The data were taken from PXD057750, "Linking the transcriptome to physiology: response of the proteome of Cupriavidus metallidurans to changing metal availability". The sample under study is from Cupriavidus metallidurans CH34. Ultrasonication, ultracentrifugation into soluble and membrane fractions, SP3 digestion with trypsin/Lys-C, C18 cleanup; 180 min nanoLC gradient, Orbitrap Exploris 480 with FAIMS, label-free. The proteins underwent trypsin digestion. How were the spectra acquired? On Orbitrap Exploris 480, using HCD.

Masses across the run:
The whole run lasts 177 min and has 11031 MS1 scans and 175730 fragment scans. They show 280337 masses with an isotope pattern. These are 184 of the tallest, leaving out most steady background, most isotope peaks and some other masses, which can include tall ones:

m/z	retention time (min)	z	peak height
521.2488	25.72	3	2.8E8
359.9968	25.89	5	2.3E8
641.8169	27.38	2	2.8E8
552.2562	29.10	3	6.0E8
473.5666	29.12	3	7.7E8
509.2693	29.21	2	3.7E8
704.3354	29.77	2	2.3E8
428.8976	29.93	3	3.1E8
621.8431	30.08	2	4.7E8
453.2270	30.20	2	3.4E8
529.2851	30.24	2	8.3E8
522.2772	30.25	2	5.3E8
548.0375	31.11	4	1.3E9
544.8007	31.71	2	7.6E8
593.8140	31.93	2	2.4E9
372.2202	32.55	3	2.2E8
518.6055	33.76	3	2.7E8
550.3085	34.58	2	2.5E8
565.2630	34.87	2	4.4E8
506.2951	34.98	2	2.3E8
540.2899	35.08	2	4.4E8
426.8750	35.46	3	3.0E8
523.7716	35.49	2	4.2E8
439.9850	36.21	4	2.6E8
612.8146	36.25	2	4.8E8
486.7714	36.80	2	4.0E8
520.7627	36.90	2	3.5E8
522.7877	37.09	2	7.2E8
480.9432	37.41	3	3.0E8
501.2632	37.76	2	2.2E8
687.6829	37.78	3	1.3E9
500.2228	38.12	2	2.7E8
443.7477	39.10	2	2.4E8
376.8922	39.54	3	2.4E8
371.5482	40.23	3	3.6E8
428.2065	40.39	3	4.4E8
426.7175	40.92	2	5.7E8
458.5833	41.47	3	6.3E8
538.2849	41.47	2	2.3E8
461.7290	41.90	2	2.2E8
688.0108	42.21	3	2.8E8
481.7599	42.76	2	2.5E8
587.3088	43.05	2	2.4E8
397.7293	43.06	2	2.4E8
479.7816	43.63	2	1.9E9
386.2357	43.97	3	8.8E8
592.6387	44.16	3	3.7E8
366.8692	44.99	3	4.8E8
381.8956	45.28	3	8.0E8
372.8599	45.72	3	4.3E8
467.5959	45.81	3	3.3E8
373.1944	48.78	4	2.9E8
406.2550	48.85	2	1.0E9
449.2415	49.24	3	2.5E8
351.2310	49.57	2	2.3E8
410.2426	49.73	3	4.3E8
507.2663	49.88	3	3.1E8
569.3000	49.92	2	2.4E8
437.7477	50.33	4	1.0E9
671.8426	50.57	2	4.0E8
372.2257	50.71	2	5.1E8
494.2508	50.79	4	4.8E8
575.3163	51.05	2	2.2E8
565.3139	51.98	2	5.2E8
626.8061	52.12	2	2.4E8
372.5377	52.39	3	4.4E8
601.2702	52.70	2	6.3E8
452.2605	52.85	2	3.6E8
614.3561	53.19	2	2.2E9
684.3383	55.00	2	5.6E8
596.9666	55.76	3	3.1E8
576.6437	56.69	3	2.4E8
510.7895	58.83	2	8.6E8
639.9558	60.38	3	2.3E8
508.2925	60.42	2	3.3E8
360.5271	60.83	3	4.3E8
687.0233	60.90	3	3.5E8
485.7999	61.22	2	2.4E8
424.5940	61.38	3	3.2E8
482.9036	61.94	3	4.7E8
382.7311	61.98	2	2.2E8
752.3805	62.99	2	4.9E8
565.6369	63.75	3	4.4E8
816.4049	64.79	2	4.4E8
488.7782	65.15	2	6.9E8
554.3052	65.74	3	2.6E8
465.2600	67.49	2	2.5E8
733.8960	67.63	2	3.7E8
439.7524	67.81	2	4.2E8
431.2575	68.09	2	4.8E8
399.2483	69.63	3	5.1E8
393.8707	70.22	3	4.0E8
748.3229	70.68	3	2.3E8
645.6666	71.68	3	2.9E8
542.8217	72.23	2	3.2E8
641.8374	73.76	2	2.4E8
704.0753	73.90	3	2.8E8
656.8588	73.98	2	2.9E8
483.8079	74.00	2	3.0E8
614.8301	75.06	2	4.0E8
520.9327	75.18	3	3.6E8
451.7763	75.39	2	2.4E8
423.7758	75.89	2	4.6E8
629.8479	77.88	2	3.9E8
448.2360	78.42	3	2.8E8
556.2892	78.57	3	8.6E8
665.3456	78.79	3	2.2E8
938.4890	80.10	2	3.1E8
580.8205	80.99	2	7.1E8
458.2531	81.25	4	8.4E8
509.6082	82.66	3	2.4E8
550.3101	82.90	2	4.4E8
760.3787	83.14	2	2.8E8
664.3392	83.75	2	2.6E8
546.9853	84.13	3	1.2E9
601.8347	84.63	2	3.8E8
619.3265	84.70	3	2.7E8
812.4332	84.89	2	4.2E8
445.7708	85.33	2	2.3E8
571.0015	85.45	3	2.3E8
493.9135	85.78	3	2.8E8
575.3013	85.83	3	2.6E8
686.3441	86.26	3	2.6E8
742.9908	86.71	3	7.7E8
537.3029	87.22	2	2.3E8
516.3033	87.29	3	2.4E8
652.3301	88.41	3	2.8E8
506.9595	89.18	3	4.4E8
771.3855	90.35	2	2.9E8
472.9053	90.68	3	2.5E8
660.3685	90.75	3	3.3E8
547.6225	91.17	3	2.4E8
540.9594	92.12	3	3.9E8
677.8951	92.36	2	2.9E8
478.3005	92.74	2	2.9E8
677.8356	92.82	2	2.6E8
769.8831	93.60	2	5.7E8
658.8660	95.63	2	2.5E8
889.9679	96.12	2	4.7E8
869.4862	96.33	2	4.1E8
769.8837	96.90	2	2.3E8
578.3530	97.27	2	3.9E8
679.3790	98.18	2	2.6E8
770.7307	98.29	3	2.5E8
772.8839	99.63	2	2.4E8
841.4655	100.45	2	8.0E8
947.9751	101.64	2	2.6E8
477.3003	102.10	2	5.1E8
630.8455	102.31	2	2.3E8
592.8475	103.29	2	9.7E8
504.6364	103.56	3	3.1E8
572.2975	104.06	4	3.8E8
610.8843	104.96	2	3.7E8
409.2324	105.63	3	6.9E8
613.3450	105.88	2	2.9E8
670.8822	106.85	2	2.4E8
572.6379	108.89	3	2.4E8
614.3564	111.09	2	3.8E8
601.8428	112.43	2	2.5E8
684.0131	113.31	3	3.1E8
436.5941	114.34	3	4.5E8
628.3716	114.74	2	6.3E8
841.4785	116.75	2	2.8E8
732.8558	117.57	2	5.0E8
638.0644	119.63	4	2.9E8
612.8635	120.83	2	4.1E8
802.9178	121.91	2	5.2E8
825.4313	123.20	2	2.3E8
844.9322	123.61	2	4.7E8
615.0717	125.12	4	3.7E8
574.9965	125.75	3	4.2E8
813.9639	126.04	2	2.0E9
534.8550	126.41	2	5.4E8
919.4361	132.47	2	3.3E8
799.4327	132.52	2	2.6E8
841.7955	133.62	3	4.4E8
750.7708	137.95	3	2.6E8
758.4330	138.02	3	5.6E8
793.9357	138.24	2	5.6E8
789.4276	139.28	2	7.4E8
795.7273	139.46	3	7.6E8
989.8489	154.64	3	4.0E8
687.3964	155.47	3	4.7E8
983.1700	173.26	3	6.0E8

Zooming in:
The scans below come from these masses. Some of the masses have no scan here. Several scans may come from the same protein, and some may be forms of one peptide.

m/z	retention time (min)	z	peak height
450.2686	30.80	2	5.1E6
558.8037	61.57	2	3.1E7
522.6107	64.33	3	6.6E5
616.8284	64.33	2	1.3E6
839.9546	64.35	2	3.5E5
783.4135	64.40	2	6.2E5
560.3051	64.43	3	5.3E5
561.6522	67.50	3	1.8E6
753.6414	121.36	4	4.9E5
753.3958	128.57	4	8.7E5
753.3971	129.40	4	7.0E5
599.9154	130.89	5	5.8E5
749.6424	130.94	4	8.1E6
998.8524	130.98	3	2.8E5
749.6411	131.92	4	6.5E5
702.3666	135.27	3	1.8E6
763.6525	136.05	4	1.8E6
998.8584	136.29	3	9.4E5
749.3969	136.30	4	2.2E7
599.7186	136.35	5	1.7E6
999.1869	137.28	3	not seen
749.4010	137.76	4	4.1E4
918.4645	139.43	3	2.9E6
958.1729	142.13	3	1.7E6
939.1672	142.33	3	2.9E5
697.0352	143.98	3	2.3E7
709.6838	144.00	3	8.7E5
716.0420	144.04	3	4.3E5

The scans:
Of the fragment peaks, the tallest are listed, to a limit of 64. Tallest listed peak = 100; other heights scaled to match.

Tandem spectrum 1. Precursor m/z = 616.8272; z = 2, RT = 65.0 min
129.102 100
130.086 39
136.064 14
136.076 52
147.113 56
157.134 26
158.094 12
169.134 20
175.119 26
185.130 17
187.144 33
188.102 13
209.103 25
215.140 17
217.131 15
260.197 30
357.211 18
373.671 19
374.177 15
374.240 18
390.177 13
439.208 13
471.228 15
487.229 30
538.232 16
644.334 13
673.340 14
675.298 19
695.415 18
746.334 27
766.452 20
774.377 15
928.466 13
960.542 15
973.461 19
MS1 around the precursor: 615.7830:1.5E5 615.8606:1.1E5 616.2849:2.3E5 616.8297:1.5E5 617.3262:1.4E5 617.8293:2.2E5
Annotation:
147.113 y1
260.197 y2
374.240 y3
695.415 y6
766.452 y7
960.542 y9
538.232 b6
675.298 b7
746.334 b8
373.671 b8^2
973.461 b10
487.229 b10^2
129.102 y1-H2O
130.086 y1-NH3
357.211 y3-NH3
157.134 int(AL-CO)
185.130 int(AL)
209.103 int(HA)
Likeliest peptide: GSQGHAHALNLK
Confidence in the match: 99%

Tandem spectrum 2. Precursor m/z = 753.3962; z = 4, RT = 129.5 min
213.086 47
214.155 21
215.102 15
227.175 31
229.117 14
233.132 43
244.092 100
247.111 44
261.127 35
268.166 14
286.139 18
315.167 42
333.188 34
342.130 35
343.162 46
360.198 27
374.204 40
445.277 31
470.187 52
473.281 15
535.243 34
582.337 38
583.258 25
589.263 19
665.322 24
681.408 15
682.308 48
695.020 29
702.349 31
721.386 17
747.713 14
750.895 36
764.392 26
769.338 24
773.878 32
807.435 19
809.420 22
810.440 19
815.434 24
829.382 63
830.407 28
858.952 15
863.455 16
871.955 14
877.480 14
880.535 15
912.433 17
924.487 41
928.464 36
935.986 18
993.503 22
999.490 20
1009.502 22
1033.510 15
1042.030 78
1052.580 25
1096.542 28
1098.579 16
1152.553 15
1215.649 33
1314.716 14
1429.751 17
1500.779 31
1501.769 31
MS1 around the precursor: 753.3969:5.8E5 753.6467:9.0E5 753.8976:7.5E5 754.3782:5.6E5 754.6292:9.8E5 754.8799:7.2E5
Annotation:
445.277 y4
582.337 y5
681.408 y6
810.440 y7
924.487 y8
1052.580 y9
1215.649 y10
1314.716 y11
1429.751 y12
1500.779 y13
750.895 y13^2
807.435 y14^2
935.986 y16^2
993.503 y17^2
1042.030 y18^2
695.020 y18^3
1098.579 y19^2
244.092 b3
343.162 b4
589.263 b6
702.349 b7
815.434 b8
1033.510 y18-NH3^2
315.167 a4
286.139 int(ADV)
342.130 int(PDE)
360.198 int(VM[+15.9949]I)
470.187 int(PDEQ)
473.281 int(VM[+15.9949]IL)
Likeliest peptide: GADVVM[+15.9949]ILLPDEQIADVYKNEVHANIK
Confidence in the match: 99%
Another precursor seems to contribute: TPVDENLELGHNLNITGTPAVFFSDGTR (4+), giving y3 333.188, y5 535.243, y7 829.382, y9 999.490, y10 1096.542

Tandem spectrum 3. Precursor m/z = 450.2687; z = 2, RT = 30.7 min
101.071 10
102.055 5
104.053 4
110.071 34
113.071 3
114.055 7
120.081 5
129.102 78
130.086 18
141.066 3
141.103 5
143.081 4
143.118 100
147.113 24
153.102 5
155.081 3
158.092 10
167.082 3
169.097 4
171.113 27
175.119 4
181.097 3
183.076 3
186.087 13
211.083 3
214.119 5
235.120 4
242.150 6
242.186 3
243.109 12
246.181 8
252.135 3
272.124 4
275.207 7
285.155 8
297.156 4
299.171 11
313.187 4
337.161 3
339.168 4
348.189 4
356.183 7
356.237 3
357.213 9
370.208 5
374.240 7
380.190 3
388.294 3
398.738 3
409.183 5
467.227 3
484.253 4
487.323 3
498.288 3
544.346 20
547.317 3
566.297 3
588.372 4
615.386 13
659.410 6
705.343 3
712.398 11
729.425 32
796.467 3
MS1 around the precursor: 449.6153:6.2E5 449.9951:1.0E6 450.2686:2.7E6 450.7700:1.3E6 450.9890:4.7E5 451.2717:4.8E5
Annotation:
147.113 y1
246.181 y2
374.240 y3
487.323 y4
544.346 y5
615.386 y6
729.425 y7
171.113 b2
285.155 b3
129.102 y1-H2O
130.086 y1-NH3
357.213 y3-NH3
712.398 y7-NH3
153.102 b2-H2O
339.168 b4-NH3
143.118 a2
158.092 int(NA-CO)
186.087 int(NA)
214.119 int(VN)
242.150 int(LQ)
243.109 int(NAG)
299.171 int(GLQ)
370.208 int(AGLQ)
101.071 Imm-Q
Likeliest peptide: AVNAGLQVK
Confidence in the match: 99%

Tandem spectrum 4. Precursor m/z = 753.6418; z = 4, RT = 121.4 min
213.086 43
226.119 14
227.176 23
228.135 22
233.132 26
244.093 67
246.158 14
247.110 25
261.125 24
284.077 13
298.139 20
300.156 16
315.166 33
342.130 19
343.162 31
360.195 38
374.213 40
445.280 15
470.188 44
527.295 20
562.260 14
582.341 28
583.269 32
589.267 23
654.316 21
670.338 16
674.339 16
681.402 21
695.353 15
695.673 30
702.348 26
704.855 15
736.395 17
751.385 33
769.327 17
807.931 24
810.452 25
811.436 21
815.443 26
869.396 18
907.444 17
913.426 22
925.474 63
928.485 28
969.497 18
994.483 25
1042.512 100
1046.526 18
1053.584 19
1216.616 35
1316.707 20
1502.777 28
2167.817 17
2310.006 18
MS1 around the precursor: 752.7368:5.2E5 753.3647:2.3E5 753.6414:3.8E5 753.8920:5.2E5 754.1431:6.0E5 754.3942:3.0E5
Compared with scan 2, the neutral mass is about 0.98 Da heavier. Shared peaks include that scan's b4, b6, b7, b8, y4, y5, y6 and y7. Shifted by that mass, divided by the ion's charge: that scan's y8 to 925.474, y9 to 1053.584, y10 to 1216.616, y13^2 to 751.385, y14^2 to 807.931.
Annotation:
445.280 y4
582.341 y5
681.402 y6
810.452 y7
925.474 y8
1053.584 y9
527.295 y9^2
1216.616 y10
751.385 y13^2
807.931 y14^2
1042.512 y18^2
695.353 y18^3
244.093 b3
343.162 b4
589.267 b6
702.348 b7
815.443 b8
315.166 a4
213.086 int(PD)
227.176 int(IL)
228.135 int(NI)
233.132 int(M[+15.9949]I-CO)
247.110 int(VM[+15.9949])
261.125 int(M[+15.9949]I)
300.156 int(IAD)
342.130 int(PDE)
360.195 int(VM[+15.9949]I)
374.213 int(M[+15.9949]IL)
470.188 int(PDEQ)
654.316 int(PDEQIA)
Likeliest peptide: GADVVM[+15.9949]ILLPDEQIADVYKN[+0.9840]EVHANIK
Confidence in the match: 98%

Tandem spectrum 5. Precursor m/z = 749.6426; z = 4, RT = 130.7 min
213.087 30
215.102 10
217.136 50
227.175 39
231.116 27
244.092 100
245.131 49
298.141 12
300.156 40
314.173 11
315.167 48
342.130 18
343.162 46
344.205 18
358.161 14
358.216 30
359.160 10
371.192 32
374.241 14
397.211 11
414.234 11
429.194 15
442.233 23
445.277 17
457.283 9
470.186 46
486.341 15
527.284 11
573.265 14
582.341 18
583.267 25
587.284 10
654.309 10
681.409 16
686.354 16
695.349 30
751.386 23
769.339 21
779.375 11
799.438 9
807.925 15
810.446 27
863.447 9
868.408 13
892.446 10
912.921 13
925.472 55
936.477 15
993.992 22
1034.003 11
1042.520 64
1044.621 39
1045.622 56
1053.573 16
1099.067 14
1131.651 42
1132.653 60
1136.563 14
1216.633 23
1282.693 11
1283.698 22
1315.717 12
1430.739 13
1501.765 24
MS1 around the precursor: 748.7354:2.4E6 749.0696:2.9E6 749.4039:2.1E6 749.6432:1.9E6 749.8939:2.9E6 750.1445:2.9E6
Against scan 4, the neutral mass is about 16.00 Da lighter. Recurring here: scan 4's y8, y9, y9^2, y10, y13^2, y14^2, y18^2 and y18^3. Moved by the same mass: that scan's b6 to 573.265, b7 to 686.354, b8 to 799.438.
Annotation:
374.241 y3
445.277 y4
582.341 y5
681.409 y6
810.446 y7
925.472 y8
1053.573 y9
527.284 y9^2
1216.633 y10
1315.717 y11
1430.739 y12
1501.765 y13
751.386 y13^2
807.925 y14^2
936.477 y16^2
993.992 y17^2
1042.520 y18^2
695.349 y18^3
1099.067 y19^2
244.092 b3
343.162 b4
442.233 b5
573.265 b6
686.354 b7
799.438 b8
397.211 y7-NH3^2
863.447 y15-NH3^2
1034.003 y18-NH3^2
315.167 a4
414.234 a5
213.087 int(PD)
215.102 int(DV)
217.136 int(MI-CO)
227.175 int(IL)
231.116 int(VM)
245.131 int(MI)
300.156 int(IAD)
314.173 int(DVV)
342.130 int(PDE)
358.216 int(MIL)
371.192 int(EQI)
457.283 int(VMIL)
470.186 int(PDEQ)
654.309 int(PDEQIA)
Likeliest peptide: GADVVMILLPDEQIADVYKN[+0.9840]EVHANIK
Confidence in the match: 99%

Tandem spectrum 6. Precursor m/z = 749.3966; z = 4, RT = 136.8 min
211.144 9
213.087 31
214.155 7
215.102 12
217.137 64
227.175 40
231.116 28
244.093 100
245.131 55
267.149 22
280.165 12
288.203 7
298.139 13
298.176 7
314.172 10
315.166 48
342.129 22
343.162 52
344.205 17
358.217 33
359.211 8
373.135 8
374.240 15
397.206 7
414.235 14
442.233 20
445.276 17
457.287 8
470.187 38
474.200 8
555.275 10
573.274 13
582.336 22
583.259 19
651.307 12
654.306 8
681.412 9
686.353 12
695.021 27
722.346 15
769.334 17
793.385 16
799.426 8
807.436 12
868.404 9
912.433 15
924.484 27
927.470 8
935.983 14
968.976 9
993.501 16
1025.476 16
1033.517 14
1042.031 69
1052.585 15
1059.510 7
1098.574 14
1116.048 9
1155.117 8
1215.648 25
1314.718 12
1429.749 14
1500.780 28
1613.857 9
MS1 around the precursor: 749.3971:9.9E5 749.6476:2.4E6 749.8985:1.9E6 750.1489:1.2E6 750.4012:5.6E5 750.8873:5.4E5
Against scan 5, this peptide measures about 0.98 Da lighter. The peaks in common include scan 5's b5, b6, b7, b8, y3, y4, y5 and y6. Moved by the same mass: that scan's y8 to 924.484, y9 to 1052.585, y10 to 1215.648, y11 to 1314.718, y12 to 1429.749.
Annotation:
374.240 y3
445.276 y4
582.336 y5
681.412 y6
924.484 y8
1052.585 y9
1215.648 y10
1314.718 y11
1429.749 y12
1500.780 y13
1613.857 y14
807.436 y14^2
935.983 y16^2
993.501 y17^2
1042.031 y18^2
695.021 y18^3
1098.574 y19^2
1155.117 y20^2
244.093 b3
343.162 b4
442.233 b5
573.274 b6
686.353 b7
799.426 b8
927.470 y16-NH3^2
1033.517 y18-NH3^2
315.166 a4
414.235 a5
211.144 int(LP)
213.087 int(PD)
215.102 int(DV)
217.137 int(MI-CO)
227.175 int(IL)
231.116 int(VM)
245.131 int(MI)
314.172 int(DVV)
342.129 int(PDE)
358.217 int(MIL)
373.135 int(DEQ)
457.287 int(VMIL)
470.187 int(PDEQ)
654.306 int(PDEQIA)
Likeliest peptide: GADVVMILLPDEQIADVYKNEVHANIK
Confidence in the match: 99%

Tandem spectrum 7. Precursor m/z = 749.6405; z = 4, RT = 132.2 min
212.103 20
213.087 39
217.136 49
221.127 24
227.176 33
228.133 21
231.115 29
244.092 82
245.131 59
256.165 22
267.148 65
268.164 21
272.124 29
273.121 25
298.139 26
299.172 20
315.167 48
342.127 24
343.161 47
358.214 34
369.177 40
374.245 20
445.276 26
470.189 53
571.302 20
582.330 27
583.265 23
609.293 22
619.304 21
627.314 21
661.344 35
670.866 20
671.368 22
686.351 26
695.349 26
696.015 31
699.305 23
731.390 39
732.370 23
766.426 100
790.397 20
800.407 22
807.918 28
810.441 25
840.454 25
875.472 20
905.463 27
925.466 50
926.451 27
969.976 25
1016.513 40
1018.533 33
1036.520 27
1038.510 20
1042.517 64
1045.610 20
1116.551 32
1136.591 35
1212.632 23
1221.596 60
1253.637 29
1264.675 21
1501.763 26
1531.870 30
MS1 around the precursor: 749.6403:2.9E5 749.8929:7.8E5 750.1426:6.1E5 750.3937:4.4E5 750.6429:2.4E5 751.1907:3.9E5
Same precursor as scan 5. Shared peaks include that scan's y4, y5, y7, y8, y13, y14^2, y18^2 and y18^3.
Annotation:
374.245 y3
445.276 y4
582.330 y5
810.441 y7
925.466 y8
1501.763 y13
807.918 y14^2
1042.517 y18^2
695.349 y18^3
244.092 b3
343.161 b4
686.351 b7
1253.637 b12
315.167 a4
299.172 int(ANI)
342.127 int(PDE)
358.214 int(MIL)
470.189 int(PDEQ)
Likeliest peptide: GADVVMILLPDEQIADVYKN[+0.9840]EVHANIK
Confidence in the match: 90%

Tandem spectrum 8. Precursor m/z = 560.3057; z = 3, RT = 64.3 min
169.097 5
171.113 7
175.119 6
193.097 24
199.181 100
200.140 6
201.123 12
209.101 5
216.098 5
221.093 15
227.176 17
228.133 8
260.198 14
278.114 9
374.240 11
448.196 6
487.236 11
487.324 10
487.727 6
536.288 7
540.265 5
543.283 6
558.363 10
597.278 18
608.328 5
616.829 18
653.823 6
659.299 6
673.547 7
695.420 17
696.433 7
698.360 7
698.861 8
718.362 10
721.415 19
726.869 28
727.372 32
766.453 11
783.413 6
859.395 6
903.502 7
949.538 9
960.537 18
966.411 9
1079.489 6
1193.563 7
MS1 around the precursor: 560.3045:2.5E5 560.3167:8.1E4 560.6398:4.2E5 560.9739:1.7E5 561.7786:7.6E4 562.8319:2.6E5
Relative to scan 1, this peptide measures about 446.26 Da heavier. Shared peaks include that scan's y2, y3, y6, y7 and y9.
Annotation:
260.198 y2
374.240 y3
487.324 y4
558.363 y5
695.420 y6
766.453 y7
960.537 y9
616.829 y12^2
698.360 y13^2
726.869 y14^2
783.413 y15^2
227.176 b2
536.288 y10-NH3^2
718.362 y14-NH3^2
199.181 a2
171.113 int(IG)
193.097 int(GY-CO)
200.140 int(LN-CO)
216.098 int(SQ)
221.093 int(GY)
228.133 int(LN)
278.114 int(GYG)
698.861 y13^2 M+1
727.372 y14^2 M+1
Likeliest peptide: IIGYGSQGHAHALNLK
Confidence in the match: 99%

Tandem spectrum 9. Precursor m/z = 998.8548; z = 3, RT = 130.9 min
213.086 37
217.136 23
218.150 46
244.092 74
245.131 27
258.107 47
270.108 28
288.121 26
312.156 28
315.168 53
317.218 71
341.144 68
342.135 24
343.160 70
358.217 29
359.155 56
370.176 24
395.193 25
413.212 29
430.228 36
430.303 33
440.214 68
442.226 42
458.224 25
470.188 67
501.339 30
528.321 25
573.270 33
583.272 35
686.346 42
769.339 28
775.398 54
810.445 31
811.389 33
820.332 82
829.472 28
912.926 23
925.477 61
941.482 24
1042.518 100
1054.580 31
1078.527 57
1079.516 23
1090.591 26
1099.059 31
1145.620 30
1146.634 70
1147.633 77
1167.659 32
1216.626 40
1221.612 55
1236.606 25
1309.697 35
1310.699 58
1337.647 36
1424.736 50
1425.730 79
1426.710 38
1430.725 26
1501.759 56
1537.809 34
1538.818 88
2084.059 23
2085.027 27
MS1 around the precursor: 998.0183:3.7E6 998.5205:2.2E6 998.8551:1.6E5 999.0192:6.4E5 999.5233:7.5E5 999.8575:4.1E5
Same neutral mass as scan 6, in a different charge state, but 6 min earlier. Recurring here: that scan's b3, b4, b5, b6 and b7.
Annotation:
810.445 y7
244.092 b3
343.160 b4
442.226 b5
573.270 b6
686.346 b7
1424.736 b26^2
315.168 a4
Likeliest peptide: GADVVMILLPDEQIADVYKNEVHANIK
Confidence in the match: 90%
Another precursor seems to contribute: AGETVLDYGC[+57.0215]GSGILAIVAK (2+), giving y2 218.150, b3 258.107, y3 317.218, b4 359.155, y4 430.303, b5 458.224, y5 501.339

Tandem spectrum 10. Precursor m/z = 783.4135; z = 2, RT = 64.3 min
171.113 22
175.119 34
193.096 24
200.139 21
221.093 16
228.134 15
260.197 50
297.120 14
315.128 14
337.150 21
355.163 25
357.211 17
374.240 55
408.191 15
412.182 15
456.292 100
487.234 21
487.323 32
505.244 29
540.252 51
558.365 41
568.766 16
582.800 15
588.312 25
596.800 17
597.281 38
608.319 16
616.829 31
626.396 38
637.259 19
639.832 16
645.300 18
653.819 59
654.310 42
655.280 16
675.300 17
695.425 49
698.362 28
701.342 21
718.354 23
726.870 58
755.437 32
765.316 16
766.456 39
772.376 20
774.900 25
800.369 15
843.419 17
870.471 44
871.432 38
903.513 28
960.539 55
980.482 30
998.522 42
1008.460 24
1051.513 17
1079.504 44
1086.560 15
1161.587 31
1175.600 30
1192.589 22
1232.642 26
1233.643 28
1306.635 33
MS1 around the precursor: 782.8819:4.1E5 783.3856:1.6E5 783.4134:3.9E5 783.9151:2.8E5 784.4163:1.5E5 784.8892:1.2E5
Relative to scan 8, the neutral mass is about 113.08 Da lighter. The peaks in common include scan 8's y4, y5, y6, y7, y9, y12^2, y13^2 and y14^2.
Annotation:
260.197 y2
374.240 y3
487.323 y4
558.365 y5
695.425 y6
766.456 y7
903.513 y8
960.539 y9
588.312 y11^2
1232.642 y12
616.829 y12^2
698.362 y13^2
726.870 y14^2
171.113 b2
800.369 b8
1008.460 b10
1079.504 b11
540.252 b11^2
1192.589 b12
596.800 b12^2
1306.635 b13
653.819 b13^2
357.211 y3-NH3
608.319 y12-NH3^2
718.354 y14-NH3^2
645.300 b7-H2O
772.376 a8
1051.513 a11
774.900 precursor-NH3^2
193.096 int(GY-CO)
200.139 int(LN-CO)
221.093 int(GY)
228.134 int(LN)
1233.643 y12 M+1
Likeliest peptide: IGYGSQGHAHALNLK
Confidence in the match: 99%

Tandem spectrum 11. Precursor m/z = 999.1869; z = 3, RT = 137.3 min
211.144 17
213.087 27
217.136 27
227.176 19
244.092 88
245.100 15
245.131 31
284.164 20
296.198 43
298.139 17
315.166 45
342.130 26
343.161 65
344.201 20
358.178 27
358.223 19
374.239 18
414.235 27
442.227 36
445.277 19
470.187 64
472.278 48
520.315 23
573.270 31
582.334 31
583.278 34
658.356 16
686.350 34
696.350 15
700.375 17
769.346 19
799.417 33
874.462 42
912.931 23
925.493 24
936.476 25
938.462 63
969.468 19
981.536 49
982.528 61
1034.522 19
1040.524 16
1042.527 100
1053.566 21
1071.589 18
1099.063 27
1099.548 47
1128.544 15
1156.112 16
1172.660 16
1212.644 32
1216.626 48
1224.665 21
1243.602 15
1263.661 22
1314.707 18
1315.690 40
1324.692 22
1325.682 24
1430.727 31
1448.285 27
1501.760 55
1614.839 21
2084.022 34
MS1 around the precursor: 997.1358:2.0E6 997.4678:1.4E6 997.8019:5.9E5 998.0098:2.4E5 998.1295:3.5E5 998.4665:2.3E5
The same neutral mass as scan 5, at another charge, but 7 min later. Recurring here: scan 5's y9, y10, y11, y12, y13, y16^2, y18^2 and y19^2.
Annotation:
374.239 y3
445.277 y4
582.334 y5
1053.566 y9
1216.626 y10
1315.690 y11
658.356 y11^2
1430.727 y12
1501.760 y13
1614.839 y14
936.476 y16^2
2084.022 y18
1042.527 y18^2
1099.063 y19^2
244.092 b3
343.161 b4
442.227 b5
573.270 b6
686.350 b7
799.417 y14-NH3^2
315.166 a4
414.235 a5
342.130 int(PDE)
344.201 int(VMI)
470.187 int(PDEQ)
Likeliest peptide: GADVVMILLPDEQIADVYKN[+0.9840]EVHANIK
Confidence in the match: 90%

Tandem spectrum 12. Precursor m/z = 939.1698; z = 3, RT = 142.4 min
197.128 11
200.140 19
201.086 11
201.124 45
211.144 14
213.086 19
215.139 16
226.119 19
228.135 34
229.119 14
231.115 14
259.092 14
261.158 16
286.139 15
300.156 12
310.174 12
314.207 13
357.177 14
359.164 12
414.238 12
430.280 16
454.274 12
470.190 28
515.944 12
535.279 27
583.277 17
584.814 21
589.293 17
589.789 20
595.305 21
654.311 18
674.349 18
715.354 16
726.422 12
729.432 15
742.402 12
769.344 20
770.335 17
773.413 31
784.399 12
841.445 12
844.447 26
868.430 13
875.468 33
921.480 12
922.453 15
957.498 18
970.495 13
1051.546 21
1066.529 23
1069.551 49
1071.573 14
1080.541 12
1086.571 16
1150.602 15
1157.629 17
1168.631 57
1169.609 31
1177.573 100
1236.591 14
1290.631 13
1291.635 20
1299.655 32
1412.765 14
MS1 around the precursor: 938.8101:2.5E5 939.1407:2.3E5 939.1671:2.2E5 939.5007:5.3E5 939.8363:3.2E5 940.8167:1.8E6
Annotation:
310.174 y2
595.305 y5
1080.541 y9
1177.573 y10
589.293 y10^2
229.119 b2
300.156 b3
970.495 b10
1069.551 b11
535.279 b11^2
1168.631 b12
584.814 b12^2
1299.655 b13
1412.765 b14
1051.546 b11-H2O
1150.602 b12-H2O
201.124 a2
286.139 int(ADV)
470.190 int(PDEQ)
583.277 int(PDEQI)
654.311 int(PDEQIA)
Likeliest peptide: EVAEAVKGADVVMILLPDEQIADVYK
Confidence in the match: 90%

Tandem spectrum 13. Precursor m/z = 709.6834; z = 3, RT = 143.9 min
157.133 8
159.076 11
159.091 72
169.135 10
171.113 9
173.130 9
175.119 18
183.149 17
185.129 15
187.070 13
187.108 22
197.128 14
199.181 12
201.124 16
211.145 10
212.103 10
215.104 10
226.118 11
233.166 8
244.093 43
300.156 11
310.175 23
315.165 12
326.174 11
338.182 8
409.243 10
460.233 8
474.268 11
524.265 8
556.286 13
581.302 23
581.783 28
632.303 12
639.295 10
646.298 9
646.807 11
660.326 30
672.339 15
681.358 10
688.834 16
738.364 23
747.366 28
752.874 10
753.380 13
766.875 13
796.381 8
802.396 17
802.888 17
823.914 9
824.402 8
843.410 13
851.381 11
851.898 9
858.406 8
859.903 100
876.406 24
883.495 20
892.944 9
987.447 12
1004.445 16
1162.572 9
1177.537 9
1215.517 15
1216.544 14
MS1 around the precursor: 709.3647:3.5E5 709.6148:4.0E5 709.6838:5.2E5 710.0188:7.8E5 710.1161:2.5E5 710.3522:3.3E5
Annotation:
310.175 y2
409.243 y3
524.265 y4
1215.517 y10
843.410 y14^2
892.944 y15^2
244.093 b3
Likeliest peptide: GADVVMILLPDEQIADVYK + a calcium ion in place of two protons (+37.947 Da) (site open)
Confidence in the match: 40%

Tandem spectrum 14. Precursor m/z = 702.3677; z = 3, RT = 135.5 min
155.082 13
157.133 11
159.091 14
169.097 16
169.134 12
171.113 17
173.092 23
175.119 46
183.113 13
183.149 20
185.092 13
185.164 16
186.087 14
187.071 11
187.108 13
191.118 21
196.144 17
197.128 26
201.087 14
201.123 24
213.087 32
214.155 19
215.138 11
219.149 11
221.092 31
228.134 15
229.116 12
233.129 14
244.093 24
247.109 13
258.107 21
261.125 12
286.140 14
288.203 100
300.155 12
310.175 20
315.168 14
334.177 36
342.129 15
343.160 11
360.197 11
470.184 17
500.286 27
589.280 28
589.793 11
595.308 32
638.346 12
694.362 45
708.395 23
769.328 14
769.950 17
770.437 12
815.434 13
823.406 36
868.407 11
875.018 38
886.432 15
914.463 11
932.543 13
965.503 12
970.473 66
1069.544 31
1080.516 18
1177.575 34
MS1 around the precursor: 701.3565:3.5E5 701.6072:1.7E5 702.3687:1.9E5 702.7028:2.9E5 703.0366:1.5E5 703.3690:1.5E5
Compared with scan 2, this peptide measures about 905.47 Da lighter. Shared peaks include scan 2's b3, b4 and b8. Shifted by that mass, divided by the ion's charge: scan 2's y10 to 310.175 (y2 here), y13 to 595.308 (y5 here), y18^2 to 589.280 (y10^2 here).
Annotation:
310.175 y2
595.308 y5
708.395 y6
965.503 y8
1080.516 y9
1177.575 y10
589.280 y10^2
244.093 b3
343.160 b4
815.434 b8
638.346 b7-CH4SO
315.168 a4
Likeliest peptide: GADVVM[+15.9949]ILLPDEQIADVYK
Confidence in the match: 99%

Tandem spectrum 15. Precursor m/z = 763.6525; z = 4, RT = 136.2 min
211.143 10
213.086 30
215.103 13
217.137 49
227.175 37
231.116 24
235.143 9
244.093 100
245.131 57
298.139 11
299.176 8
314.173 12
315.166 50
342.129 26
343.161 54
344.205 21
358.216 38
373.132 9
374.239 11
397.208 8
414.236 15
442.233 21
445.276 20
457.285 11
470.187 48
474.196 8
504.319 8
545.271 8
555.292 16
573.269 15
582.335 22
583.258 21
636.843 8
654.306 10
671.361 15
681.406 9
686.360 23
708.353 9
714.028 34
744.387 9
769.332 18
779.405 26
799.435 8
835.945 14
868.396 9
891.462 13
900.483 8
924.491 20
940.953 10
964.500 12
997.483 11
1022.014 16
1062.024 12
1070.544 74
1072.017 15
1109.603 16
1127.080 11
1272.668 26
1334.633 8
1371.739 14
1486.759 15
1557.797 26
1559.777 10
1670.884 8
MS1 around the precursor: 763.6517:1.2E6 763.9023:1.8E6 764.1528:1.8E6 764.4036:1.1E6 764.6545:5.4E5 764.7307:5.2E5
Relative to scan 6, the neutral mass is about 57.02 Da heavier. Recurring here: that scan's b6, b7, b8, y3, y4, y5, y6 and y8. Shifted by that mass: scan 6's y9 to 1109.603, y10 to 1272.668, y11 to 1371.739, y12 to 1486.759, y13 to 1557.797.
Annotation:
374.239 y3
445.276 y4
582.335 y5
681.406 y6
924.491 y8
1109.603 y9
1272.668 y10
636.843 y10^2
1371.739 y11
1486.759 y12
1557.797 y13
779.405 y13^2
1670.884 y14
835.945 y14^2
964.500 y16^2
1022.014 y17^2
1070.544 y18^2
714.028 y18^3
1127.080 y19^2
244.093 b3
343.161 b4
442.233 b5
573.269 b6
686.360 b7
799.435 b8
397.208 y7-NH3^2
891.462 y15-NH3^2
1062.024 y18-NH3^2
315.166 a4
414.236 a5
211.143 int(LP)
213.086 int(PD)
215.103 int(DV)
217.137 int(MI-CO)
227.175 int(IL)
231.116 int(VM)
245.131 int(MI)
314.173 int(DVV)
342.129 int(PDE)
358.216 int(MIL)
457.285 int(VMIL)
470.187 int(PDEQ)
654.306 int(PDEQIA)
Likeliest peptide: GADVVMILLPDEQIADVYK[+57.0215]NEVHANIK
Confidence in the match: 90%

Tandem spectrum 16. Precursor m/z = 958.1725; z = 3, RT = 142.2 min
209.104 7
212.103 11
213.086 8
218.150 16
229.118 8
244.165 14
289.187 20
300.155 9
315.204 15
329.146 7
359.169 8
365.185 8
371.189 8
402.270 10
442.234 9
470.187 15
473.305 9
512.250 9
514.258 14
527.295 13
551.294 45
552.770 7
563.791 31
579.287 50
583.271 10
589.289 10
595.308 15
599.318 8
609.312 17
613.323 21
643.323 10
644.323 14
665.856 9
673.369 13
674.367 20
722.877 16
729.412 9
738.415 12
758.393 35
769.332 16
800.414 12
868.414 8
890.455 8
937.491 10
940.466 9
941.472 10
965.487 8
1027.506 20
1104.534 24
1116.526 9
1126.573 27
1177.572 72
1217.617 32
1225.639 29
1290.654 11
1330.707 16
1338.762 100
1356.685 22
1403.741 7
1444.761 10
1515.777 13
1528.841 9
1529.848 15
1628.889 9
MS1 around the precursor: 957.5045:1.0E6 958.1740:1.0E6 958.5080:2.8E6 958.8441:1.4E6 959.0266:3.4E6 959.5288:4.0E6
Annotation:
595.308 y5
965.487 y8
1177.572 y10
589.289 y10^2
1290.654 y11
1403.741 y12
229.118 b2
300.155 b3
1027.506 b10
514.258 b10^2
1126.573 b11
563.791 b11^2
1225.639 b12
613.323 b12^2
1356.685 b13
470.187 int(PDEQ)
583.271 int(PDEQI)
Likeliest peptide: EVAEAVK[+57.0215]GADVVMILLPDEQIADVYK
Confidence in the match: 35%

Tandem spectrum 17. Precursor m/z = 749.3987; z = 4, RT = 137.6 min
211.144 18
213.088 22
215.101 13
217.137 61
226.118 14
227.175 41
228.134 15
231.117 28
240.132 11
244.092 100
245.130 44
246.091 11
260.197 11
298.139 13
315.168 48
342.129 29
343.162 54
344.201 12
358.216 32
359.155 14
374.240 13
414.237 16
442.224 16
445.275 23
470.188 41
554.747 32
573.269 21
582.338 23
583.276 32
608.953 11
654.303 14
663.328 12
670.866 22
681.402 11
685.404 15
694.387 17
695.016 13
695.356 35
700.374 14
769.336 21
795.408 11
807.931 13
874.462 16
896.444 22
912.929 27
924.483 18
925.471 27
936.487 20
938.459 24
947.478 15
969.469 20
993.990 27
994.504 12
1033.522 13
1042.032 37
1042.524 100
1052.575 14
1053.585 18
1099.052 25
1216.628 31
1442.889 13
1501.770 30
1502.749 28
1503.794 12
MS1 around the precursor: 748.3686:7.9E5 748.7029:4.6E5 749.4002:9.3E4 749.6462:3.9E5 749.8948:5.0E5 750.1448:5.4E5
The same precursor as scan 6. Recurring here: that scan's y3, y4, y5, y6, y8, y9, y18^2 and y18^3.
Annotation:
260.197 y2
374.240 y3
445.275 y4
582.338 y5
681.402 y6
924.483 y8
1052.575 y9
1042.032 y18^2
695.016 y18^3
244.092 b3
343.162 b4
442.224 b5
573.269 b6
874.462 b24^3
1033.522 y18-NH3^2
315.168 a4
414.237 a5
342.129 int(PDE)
344.201 int(VMI)
358.216 int(MIL)
470.188 int(PDEQ)
583.276 int(PDEQI)
1053.585 y9 M+1
Likeliest peptide: GADVVMILLPDEQIADVYKNEVHANIK
Confidence in the match: 90%

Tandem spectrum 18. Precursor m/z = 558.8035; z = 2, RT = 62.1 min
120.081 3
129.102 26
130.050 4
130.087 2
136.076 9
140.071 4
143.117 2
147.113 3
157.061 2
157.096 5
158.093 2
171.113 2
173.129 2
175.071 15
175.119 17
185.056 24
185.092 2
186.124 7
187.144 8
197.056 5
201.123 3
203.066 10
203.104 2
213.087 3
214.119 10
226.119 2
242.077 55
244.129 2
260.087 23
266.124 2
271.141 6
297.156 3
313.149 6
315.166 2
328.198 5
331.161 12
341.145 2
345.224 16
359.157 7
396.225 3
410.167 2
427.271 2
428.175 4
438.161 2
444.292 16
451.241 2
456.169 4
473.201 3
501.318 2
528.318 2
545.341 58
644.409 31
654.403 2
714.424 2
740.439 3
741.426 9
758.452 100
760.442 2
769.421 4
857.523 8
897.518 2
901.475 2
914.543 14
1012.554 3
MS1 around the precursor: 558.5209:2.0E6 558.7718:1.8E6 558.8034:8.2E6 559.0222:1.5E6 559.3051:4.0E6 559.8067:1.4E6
Annotation:
175.119 y1
345.224 y3
444.292 y4
545.341 y5
644.409 y6
758.452 y7
857.523 y8
914.543 y9
203.066 b2
260.087 b3
359.157 b4
473.201 b5
158.093 y1-NH3
328.198 y3-NH3
427.271 y4-NH3
528.318 y5-NH3
740.439 y7-H2O
741.426 y7-NH3
897.518 y9-NH3
185.056 b2-H2O
242.077 b3-H2O
341.145 b4-H2O
456.169 b5-NH3
175.071 a2
331.161 a4
129.102 int(GV-CO)
143.117 int(GL-CO)
157.096 int(GV)
171.113 int(GL)
173.129 int(VT-CO)
186.124 int(VN-CO)
201.123 int(VT)
214.119 int(VN)
226.119 int(SGV-H2O)
244.129 int(SGV)
271.141 int(GVN)
297.156 int(NVT-H2O)
315.166 int(NVT)
Likeliest peptide: DSGVNVTVGLR
Confidence in the match: 99%

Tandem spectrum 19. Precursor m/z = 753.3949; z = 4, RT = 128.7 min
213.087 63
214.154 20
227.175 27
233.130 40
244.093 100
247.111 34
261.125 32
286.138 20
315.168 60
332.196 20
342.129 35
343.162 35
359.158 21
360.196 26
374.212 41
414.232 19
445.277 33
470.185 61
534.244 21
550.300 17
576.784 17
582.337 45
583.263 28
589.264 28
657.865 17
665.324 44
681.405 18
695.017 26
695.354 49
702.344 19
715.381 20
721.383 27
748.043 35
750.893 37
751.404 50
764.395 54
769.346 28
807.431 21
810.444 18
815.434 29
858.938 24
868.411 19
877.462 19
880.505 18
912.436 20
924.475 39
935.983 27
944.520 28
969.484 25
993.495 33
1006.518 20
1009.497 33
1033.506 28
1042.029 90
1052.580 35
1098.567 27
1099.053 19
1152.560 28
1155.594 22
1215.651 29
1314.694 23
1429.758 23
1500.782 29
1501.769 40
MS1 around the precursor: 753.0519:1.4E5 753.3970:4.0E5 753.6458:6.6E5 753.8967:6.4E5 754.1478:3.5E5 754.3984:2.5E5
Same precursor as scan 2. The peaks in common include scan 2's y13, y13^2, y14^2, y16^2, y17^2, y18^2, y18^3 and y19^2.
Annotation:
445.277 y4
582.337 y5
681.405 y6
810.444 y7
924.475 y8
1052.580 y9
1215.651 y10
1314.694 y11
657.865 y11^2
1429.758 y12
715.381 y12^2
1500.782 y13
750.893 y13^2
807.431 y14^2
935.983 y16^2
993.495 y17^2
1042.029 y18^2
695.017 y18^3
1098.567 y19^2
721.383 y25^4
244.093 b3
343.162 b4
589.264 b6
702.344 b7
815.434 b8
1033.506 y18-NH3^2
315.168 a4
213.087 int(PD)
227.175 int(IL)
233.130 int(M[+15.9949]I-CO)
247.111 int(VM[+15.9949])
261.125 int(M[+15.9949]I)
286.138 int(ADV)
342.129 int(PDE)
360.196 int(VM[+15.9949]I)
374.212 int(M[+15.9949]IL)
470.185 int(PDEQ)
695.354 y18^3 M+1
Likeliest peptide: GADVVM[+15.9949]ILLPDEQIADVYKNEVHANIK
Confidence in the match: 99%
Another precursor seems to contribute: LGYFKEEGLDVEIVDFAGGAK (3+), giving y6 550.300, y7 665.324, y8 764.395, y10 1006.518, b10 1152.560

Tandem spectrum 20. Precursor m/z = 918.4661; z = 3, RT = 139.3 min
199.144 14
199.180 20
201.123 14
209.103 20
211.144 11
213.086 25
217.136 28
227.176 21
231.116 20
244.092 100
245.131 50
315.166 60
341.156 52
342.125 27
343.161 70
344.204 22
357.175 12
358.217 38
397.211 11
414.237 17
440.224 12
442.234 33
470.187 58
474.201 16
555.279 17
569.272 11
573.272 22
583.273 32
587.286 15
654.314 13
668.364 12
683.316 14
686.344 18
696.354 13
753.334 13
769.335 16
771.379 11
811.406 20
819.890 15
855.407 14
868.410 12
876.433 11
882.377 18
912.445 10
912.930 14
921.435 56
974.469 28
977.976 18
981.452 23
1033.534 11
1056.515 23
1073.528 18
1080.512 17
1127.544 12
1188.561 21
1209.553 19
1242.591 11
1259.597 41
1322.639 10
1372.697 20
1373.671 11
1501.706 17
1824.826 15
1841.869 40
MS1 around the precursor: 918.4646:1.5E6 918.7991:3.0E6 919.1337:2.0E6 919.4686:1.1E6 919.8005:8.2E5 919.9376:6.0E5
Against scan 9, this peptide measures about 241.17 Da lighter. Shared peaks include that scan's b3, b4, b5, b6 and b7. Shifted by that mass: that scan's y7 to 569.272 (y5 here).
Annotation:
341.156 y3
440.224 y4
569.272 y5
683.316 y6
811.406 y7
974.469 y8
1073.528 y9
1188.561 y10
1259.597 y11
1372.697 y12
1841.869 y16
921.435 y16^2
977.976 y17^2
244.092 b3
343.161 b4
442.234 b5
573.272 b6
686.344 b7
1056.515 y9-NH3
1242.591 y11-NH3
1824.826 y16-NH3
912.930 y16-NH3^2
315.166 a4
414.237 a5
199.144 int(VV)
199.180 int(IL-CO)
209.103 int(HA)
211.144 int(LP)
213.086 int(PD)
217.136 int(MI-CO)
227.176 int(IL)
231.116 int(VM)
245.131 int(MI)
358.217 int(MIL)
470.187 int(PDEQ)
583.273 int(PDEQI)
Likeliest peptide: GADVVMILLPDEQIADVYKNEVHAN
Confidence in the match: 99%

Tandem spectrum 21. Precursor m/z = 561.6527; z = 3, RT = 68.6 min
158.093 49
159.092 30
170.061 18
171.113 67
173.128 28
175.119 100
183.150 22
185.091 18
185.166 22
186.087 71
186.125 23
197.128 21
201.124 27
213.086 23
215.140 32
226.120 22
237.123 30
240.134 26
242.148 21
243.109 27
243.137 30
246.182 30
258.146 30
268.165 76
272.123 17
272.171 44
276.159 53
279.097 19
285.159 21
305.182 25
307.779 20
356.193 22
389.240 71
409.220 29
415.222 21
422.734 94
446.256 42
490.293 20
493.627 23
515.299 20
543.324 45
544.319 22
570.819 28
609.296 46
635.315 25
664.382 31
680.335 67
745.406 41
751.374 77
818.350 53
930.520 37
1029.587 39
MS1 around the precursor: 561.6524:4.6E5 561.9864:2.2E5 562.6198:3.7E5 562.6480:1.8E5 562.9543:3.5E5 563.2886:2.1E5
Compared with scan 3, this peptide measures about 783.41 Da heavier. Recurring here: scan 3's b2, b3 and y2. Shifted by that mass: scan 3's y1 to 930.520 (y8 here).
Annotation:
246.182 y2
446.256 y4
745.406 y7
930.520 y8
1029.587 y9
515.299 y9^2
664.382 y12^2
171.113 b2
285.159 b3
356.193 b4
570.819 y10-NH3^2
Likeliest peptide: AVNAGLQVK[+57.0215]EVAEAVK
Confidence in the match: 75%

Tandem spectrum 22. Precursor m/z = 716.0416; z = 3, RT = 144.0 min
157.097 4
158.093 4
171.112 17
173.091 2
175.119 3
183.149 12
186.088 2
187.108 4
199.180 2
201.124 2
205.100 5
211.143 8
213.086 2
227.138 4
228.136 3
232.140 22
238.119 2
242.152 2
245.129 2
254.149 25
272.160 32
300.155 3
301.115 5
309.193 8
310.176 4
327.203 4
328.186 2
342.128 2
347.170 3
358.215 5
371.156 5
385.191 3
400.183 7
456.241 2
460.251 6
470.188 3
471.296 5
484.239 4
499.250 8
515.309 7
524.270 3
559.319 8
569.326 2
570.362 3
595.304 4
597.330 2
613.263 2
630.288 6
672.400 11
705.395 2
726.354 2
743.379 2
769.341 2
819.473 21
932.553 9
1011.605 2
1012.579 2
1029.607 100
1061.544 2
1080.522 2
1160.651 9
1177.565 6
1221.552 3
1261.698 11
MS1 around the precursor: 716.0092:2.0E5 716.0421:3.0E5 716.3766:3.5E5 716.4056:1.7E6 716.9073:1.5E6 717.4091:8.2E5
Annotation:
310.176 y2
524.270 y4
595.304 y5
1080.522 y9
1177.565 y10
186.088 b2
301.115 b3
400.183 b4
499.250 b5
630.288 b6
743.379 b7
158.093 a2
Likeliest peptide: [+57.0215]-GADVVMILLPDEQIADVYK
Confidence in the match: 40%

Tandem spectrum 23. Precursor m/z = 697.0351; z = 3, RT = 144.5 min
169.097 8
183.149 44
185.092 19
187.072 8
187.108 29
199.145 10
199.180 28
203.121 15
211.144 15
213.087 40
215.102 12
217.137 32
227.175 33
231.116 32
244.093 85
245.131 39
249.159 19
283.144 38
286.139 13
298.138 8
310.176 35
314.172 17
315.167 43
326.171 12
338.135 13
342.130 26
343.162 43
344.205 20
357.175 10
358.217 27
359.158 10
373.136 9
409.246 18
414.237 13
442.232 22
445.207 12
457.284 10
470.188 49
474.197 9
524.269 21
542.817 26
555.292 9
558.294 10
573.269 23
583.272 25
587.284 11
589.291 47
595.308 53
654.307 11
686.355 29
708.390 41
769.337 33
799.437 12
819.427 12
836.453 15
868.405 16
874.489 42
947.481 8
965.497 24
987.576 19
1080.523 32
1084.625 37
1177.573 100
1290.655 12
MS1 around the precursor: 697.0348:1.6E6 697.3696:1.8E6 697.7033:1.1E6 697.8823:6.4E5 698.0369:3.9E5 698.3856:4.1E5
Compared with scan 14, this peptide measures about 16.00 Da lighter. Shared peaks include that scan's b4, y2, y5, y6, y8, y9, y10 and y10^2. Shifted by that mass: scan 14's b8 to 799.437.
Annotation:
310.176 y2
409.246 y3
524.269 y4
595.308 y5
708.390 y6
836.453 y7
965.497 y8
1080.523 y9
1177.573 y10
589.291 y10^2
1290.655 y11
244.093 b3
343.162 b4
442.232 b5
573.269 b6
686.355 b7
799.437 b8
819.427 y7-NH3
947.481 y8-H2O
315.167 a4
414.237 a5
286.139 int(ADV)
314.172 int(DVV)
326.171 int(LPD)
342.130 int(PDE)
358.217 int(MIL)
373.136 int(DEQ)
457.284 int(VMIL)
470.188 int(PDEQ)
583.272 int(PDEQI)
654.307 int(PDEQIA)
Likeliest peptide: GADVVMILLPDEQIADVYK
Confidence in the match: 99%

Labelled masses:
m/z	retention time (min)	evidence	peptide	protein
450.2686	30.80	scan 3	AVNAGLQVK	ilvC
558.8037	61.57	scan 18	DSGVNVTVGLR	ilvC
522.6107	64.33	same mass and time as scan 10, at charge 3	IGYGSQGHAHALNLK	ilvC
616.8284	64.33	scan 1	GSQGHAHALNLK	ilvC
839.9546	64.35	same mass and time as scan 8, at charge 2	IIGYGSQGHAHALNLK	ilvC
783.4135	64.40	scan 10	IGYGSQGHAHALNLK	ilvC
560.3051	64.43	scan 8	IIGYGSQGHAHALNLK	ilvC
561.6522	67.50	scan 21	AVNAGLQVK[+57.0215]EVAEAVK (uncertain)	ilvC, if the peptide is right
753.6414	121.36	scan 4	GADVVM[+15.9949]ILLPDEQIADVYKN[+0.9840]EVHANIK	ilvC
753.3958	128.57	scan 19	GADVVM[+15.9949]ILLPDEQIADVYKNEVHANIK	ilvC
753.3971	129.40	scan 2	GADVVM[+15.9949]ILLPDEQIADVYKNEVHANIK	ilvC
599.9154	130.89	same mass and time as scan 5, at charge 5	GADVVMILLPDEQIADVYKN[+0.9840]EVHANIK	ilvC
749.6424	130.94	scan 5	GADVVMILLPDEQIADVYKN[+0.9840]EVHANIK	ilvC
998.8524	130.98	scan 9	GADVVMILLPDEQIADVYKNEVHANIK	ilvC
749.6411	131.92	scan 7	GADVVMILLPDEQIADVYKN[+0.9840]EVHANIK	ilvC
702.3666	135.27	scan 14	GADVVM[+15.9949]ILLPDEQIADVYK	ilvC
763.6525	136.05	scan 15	GADVVMILLPDEQIADVYK[+57.0215]NEVHANIK	ilvC
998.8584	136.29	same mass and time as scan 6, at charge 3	GADVVMILLPDEQIADVYKNEVHANIK	ilvC
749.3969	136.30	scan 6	GADVVMILLPDEQIADVYKNEVHANIK	ilvC
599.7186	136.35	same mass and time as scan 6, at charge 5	GADVVMILLPDEQIADVYKNEVHANIK	ilvC
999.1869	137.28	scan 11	GADVVMILLPDEQIADVYKN[+0.9840]EVHANIK	ilvC
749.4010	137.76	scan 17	GADVVMILLPDEQIADVYKNEVHANIK	ilvC
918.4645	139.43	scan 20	GADVVMILLPDEQIADVYKNEVHAN	ilvC
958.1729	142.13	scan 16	EVAEAVK[+57.0215]GADVVMILLPDEQIADVYK (only a guess)	ilvC, if the peptide is right
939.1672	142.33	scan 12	EVAEAVKGADVVMILLPDEQIADVYK	ilvC
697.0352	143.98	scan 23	GADVVMILLPDEQIADVYK	ilvC
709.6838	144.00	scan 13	GADVVMILLPDEQIADVYK with a calcium ion in place of two protons (+37.947 Da) (unlocalised) (only a guess)	ilvC, if the peptide is right
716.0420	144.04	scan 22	[+57.0215]-GADVVMILLPDEQIADVYK (only a guess)	ilvC, if the peptide is right

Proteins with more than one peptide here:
- Scans 1, 2, 3, 4, 5, 6, 7, 8, 9, 10, 11, 12, 14, 15, 17, 18, 19, 20 and 23: 9 peptides of Ketol-acid reductoisomerase (NADP(+)) (ilvC, Q1LPX7). These scans cover residues 21-47 and 56-98 of its 338 residues. Scans 13, 16, 21 and 22 may belong here too.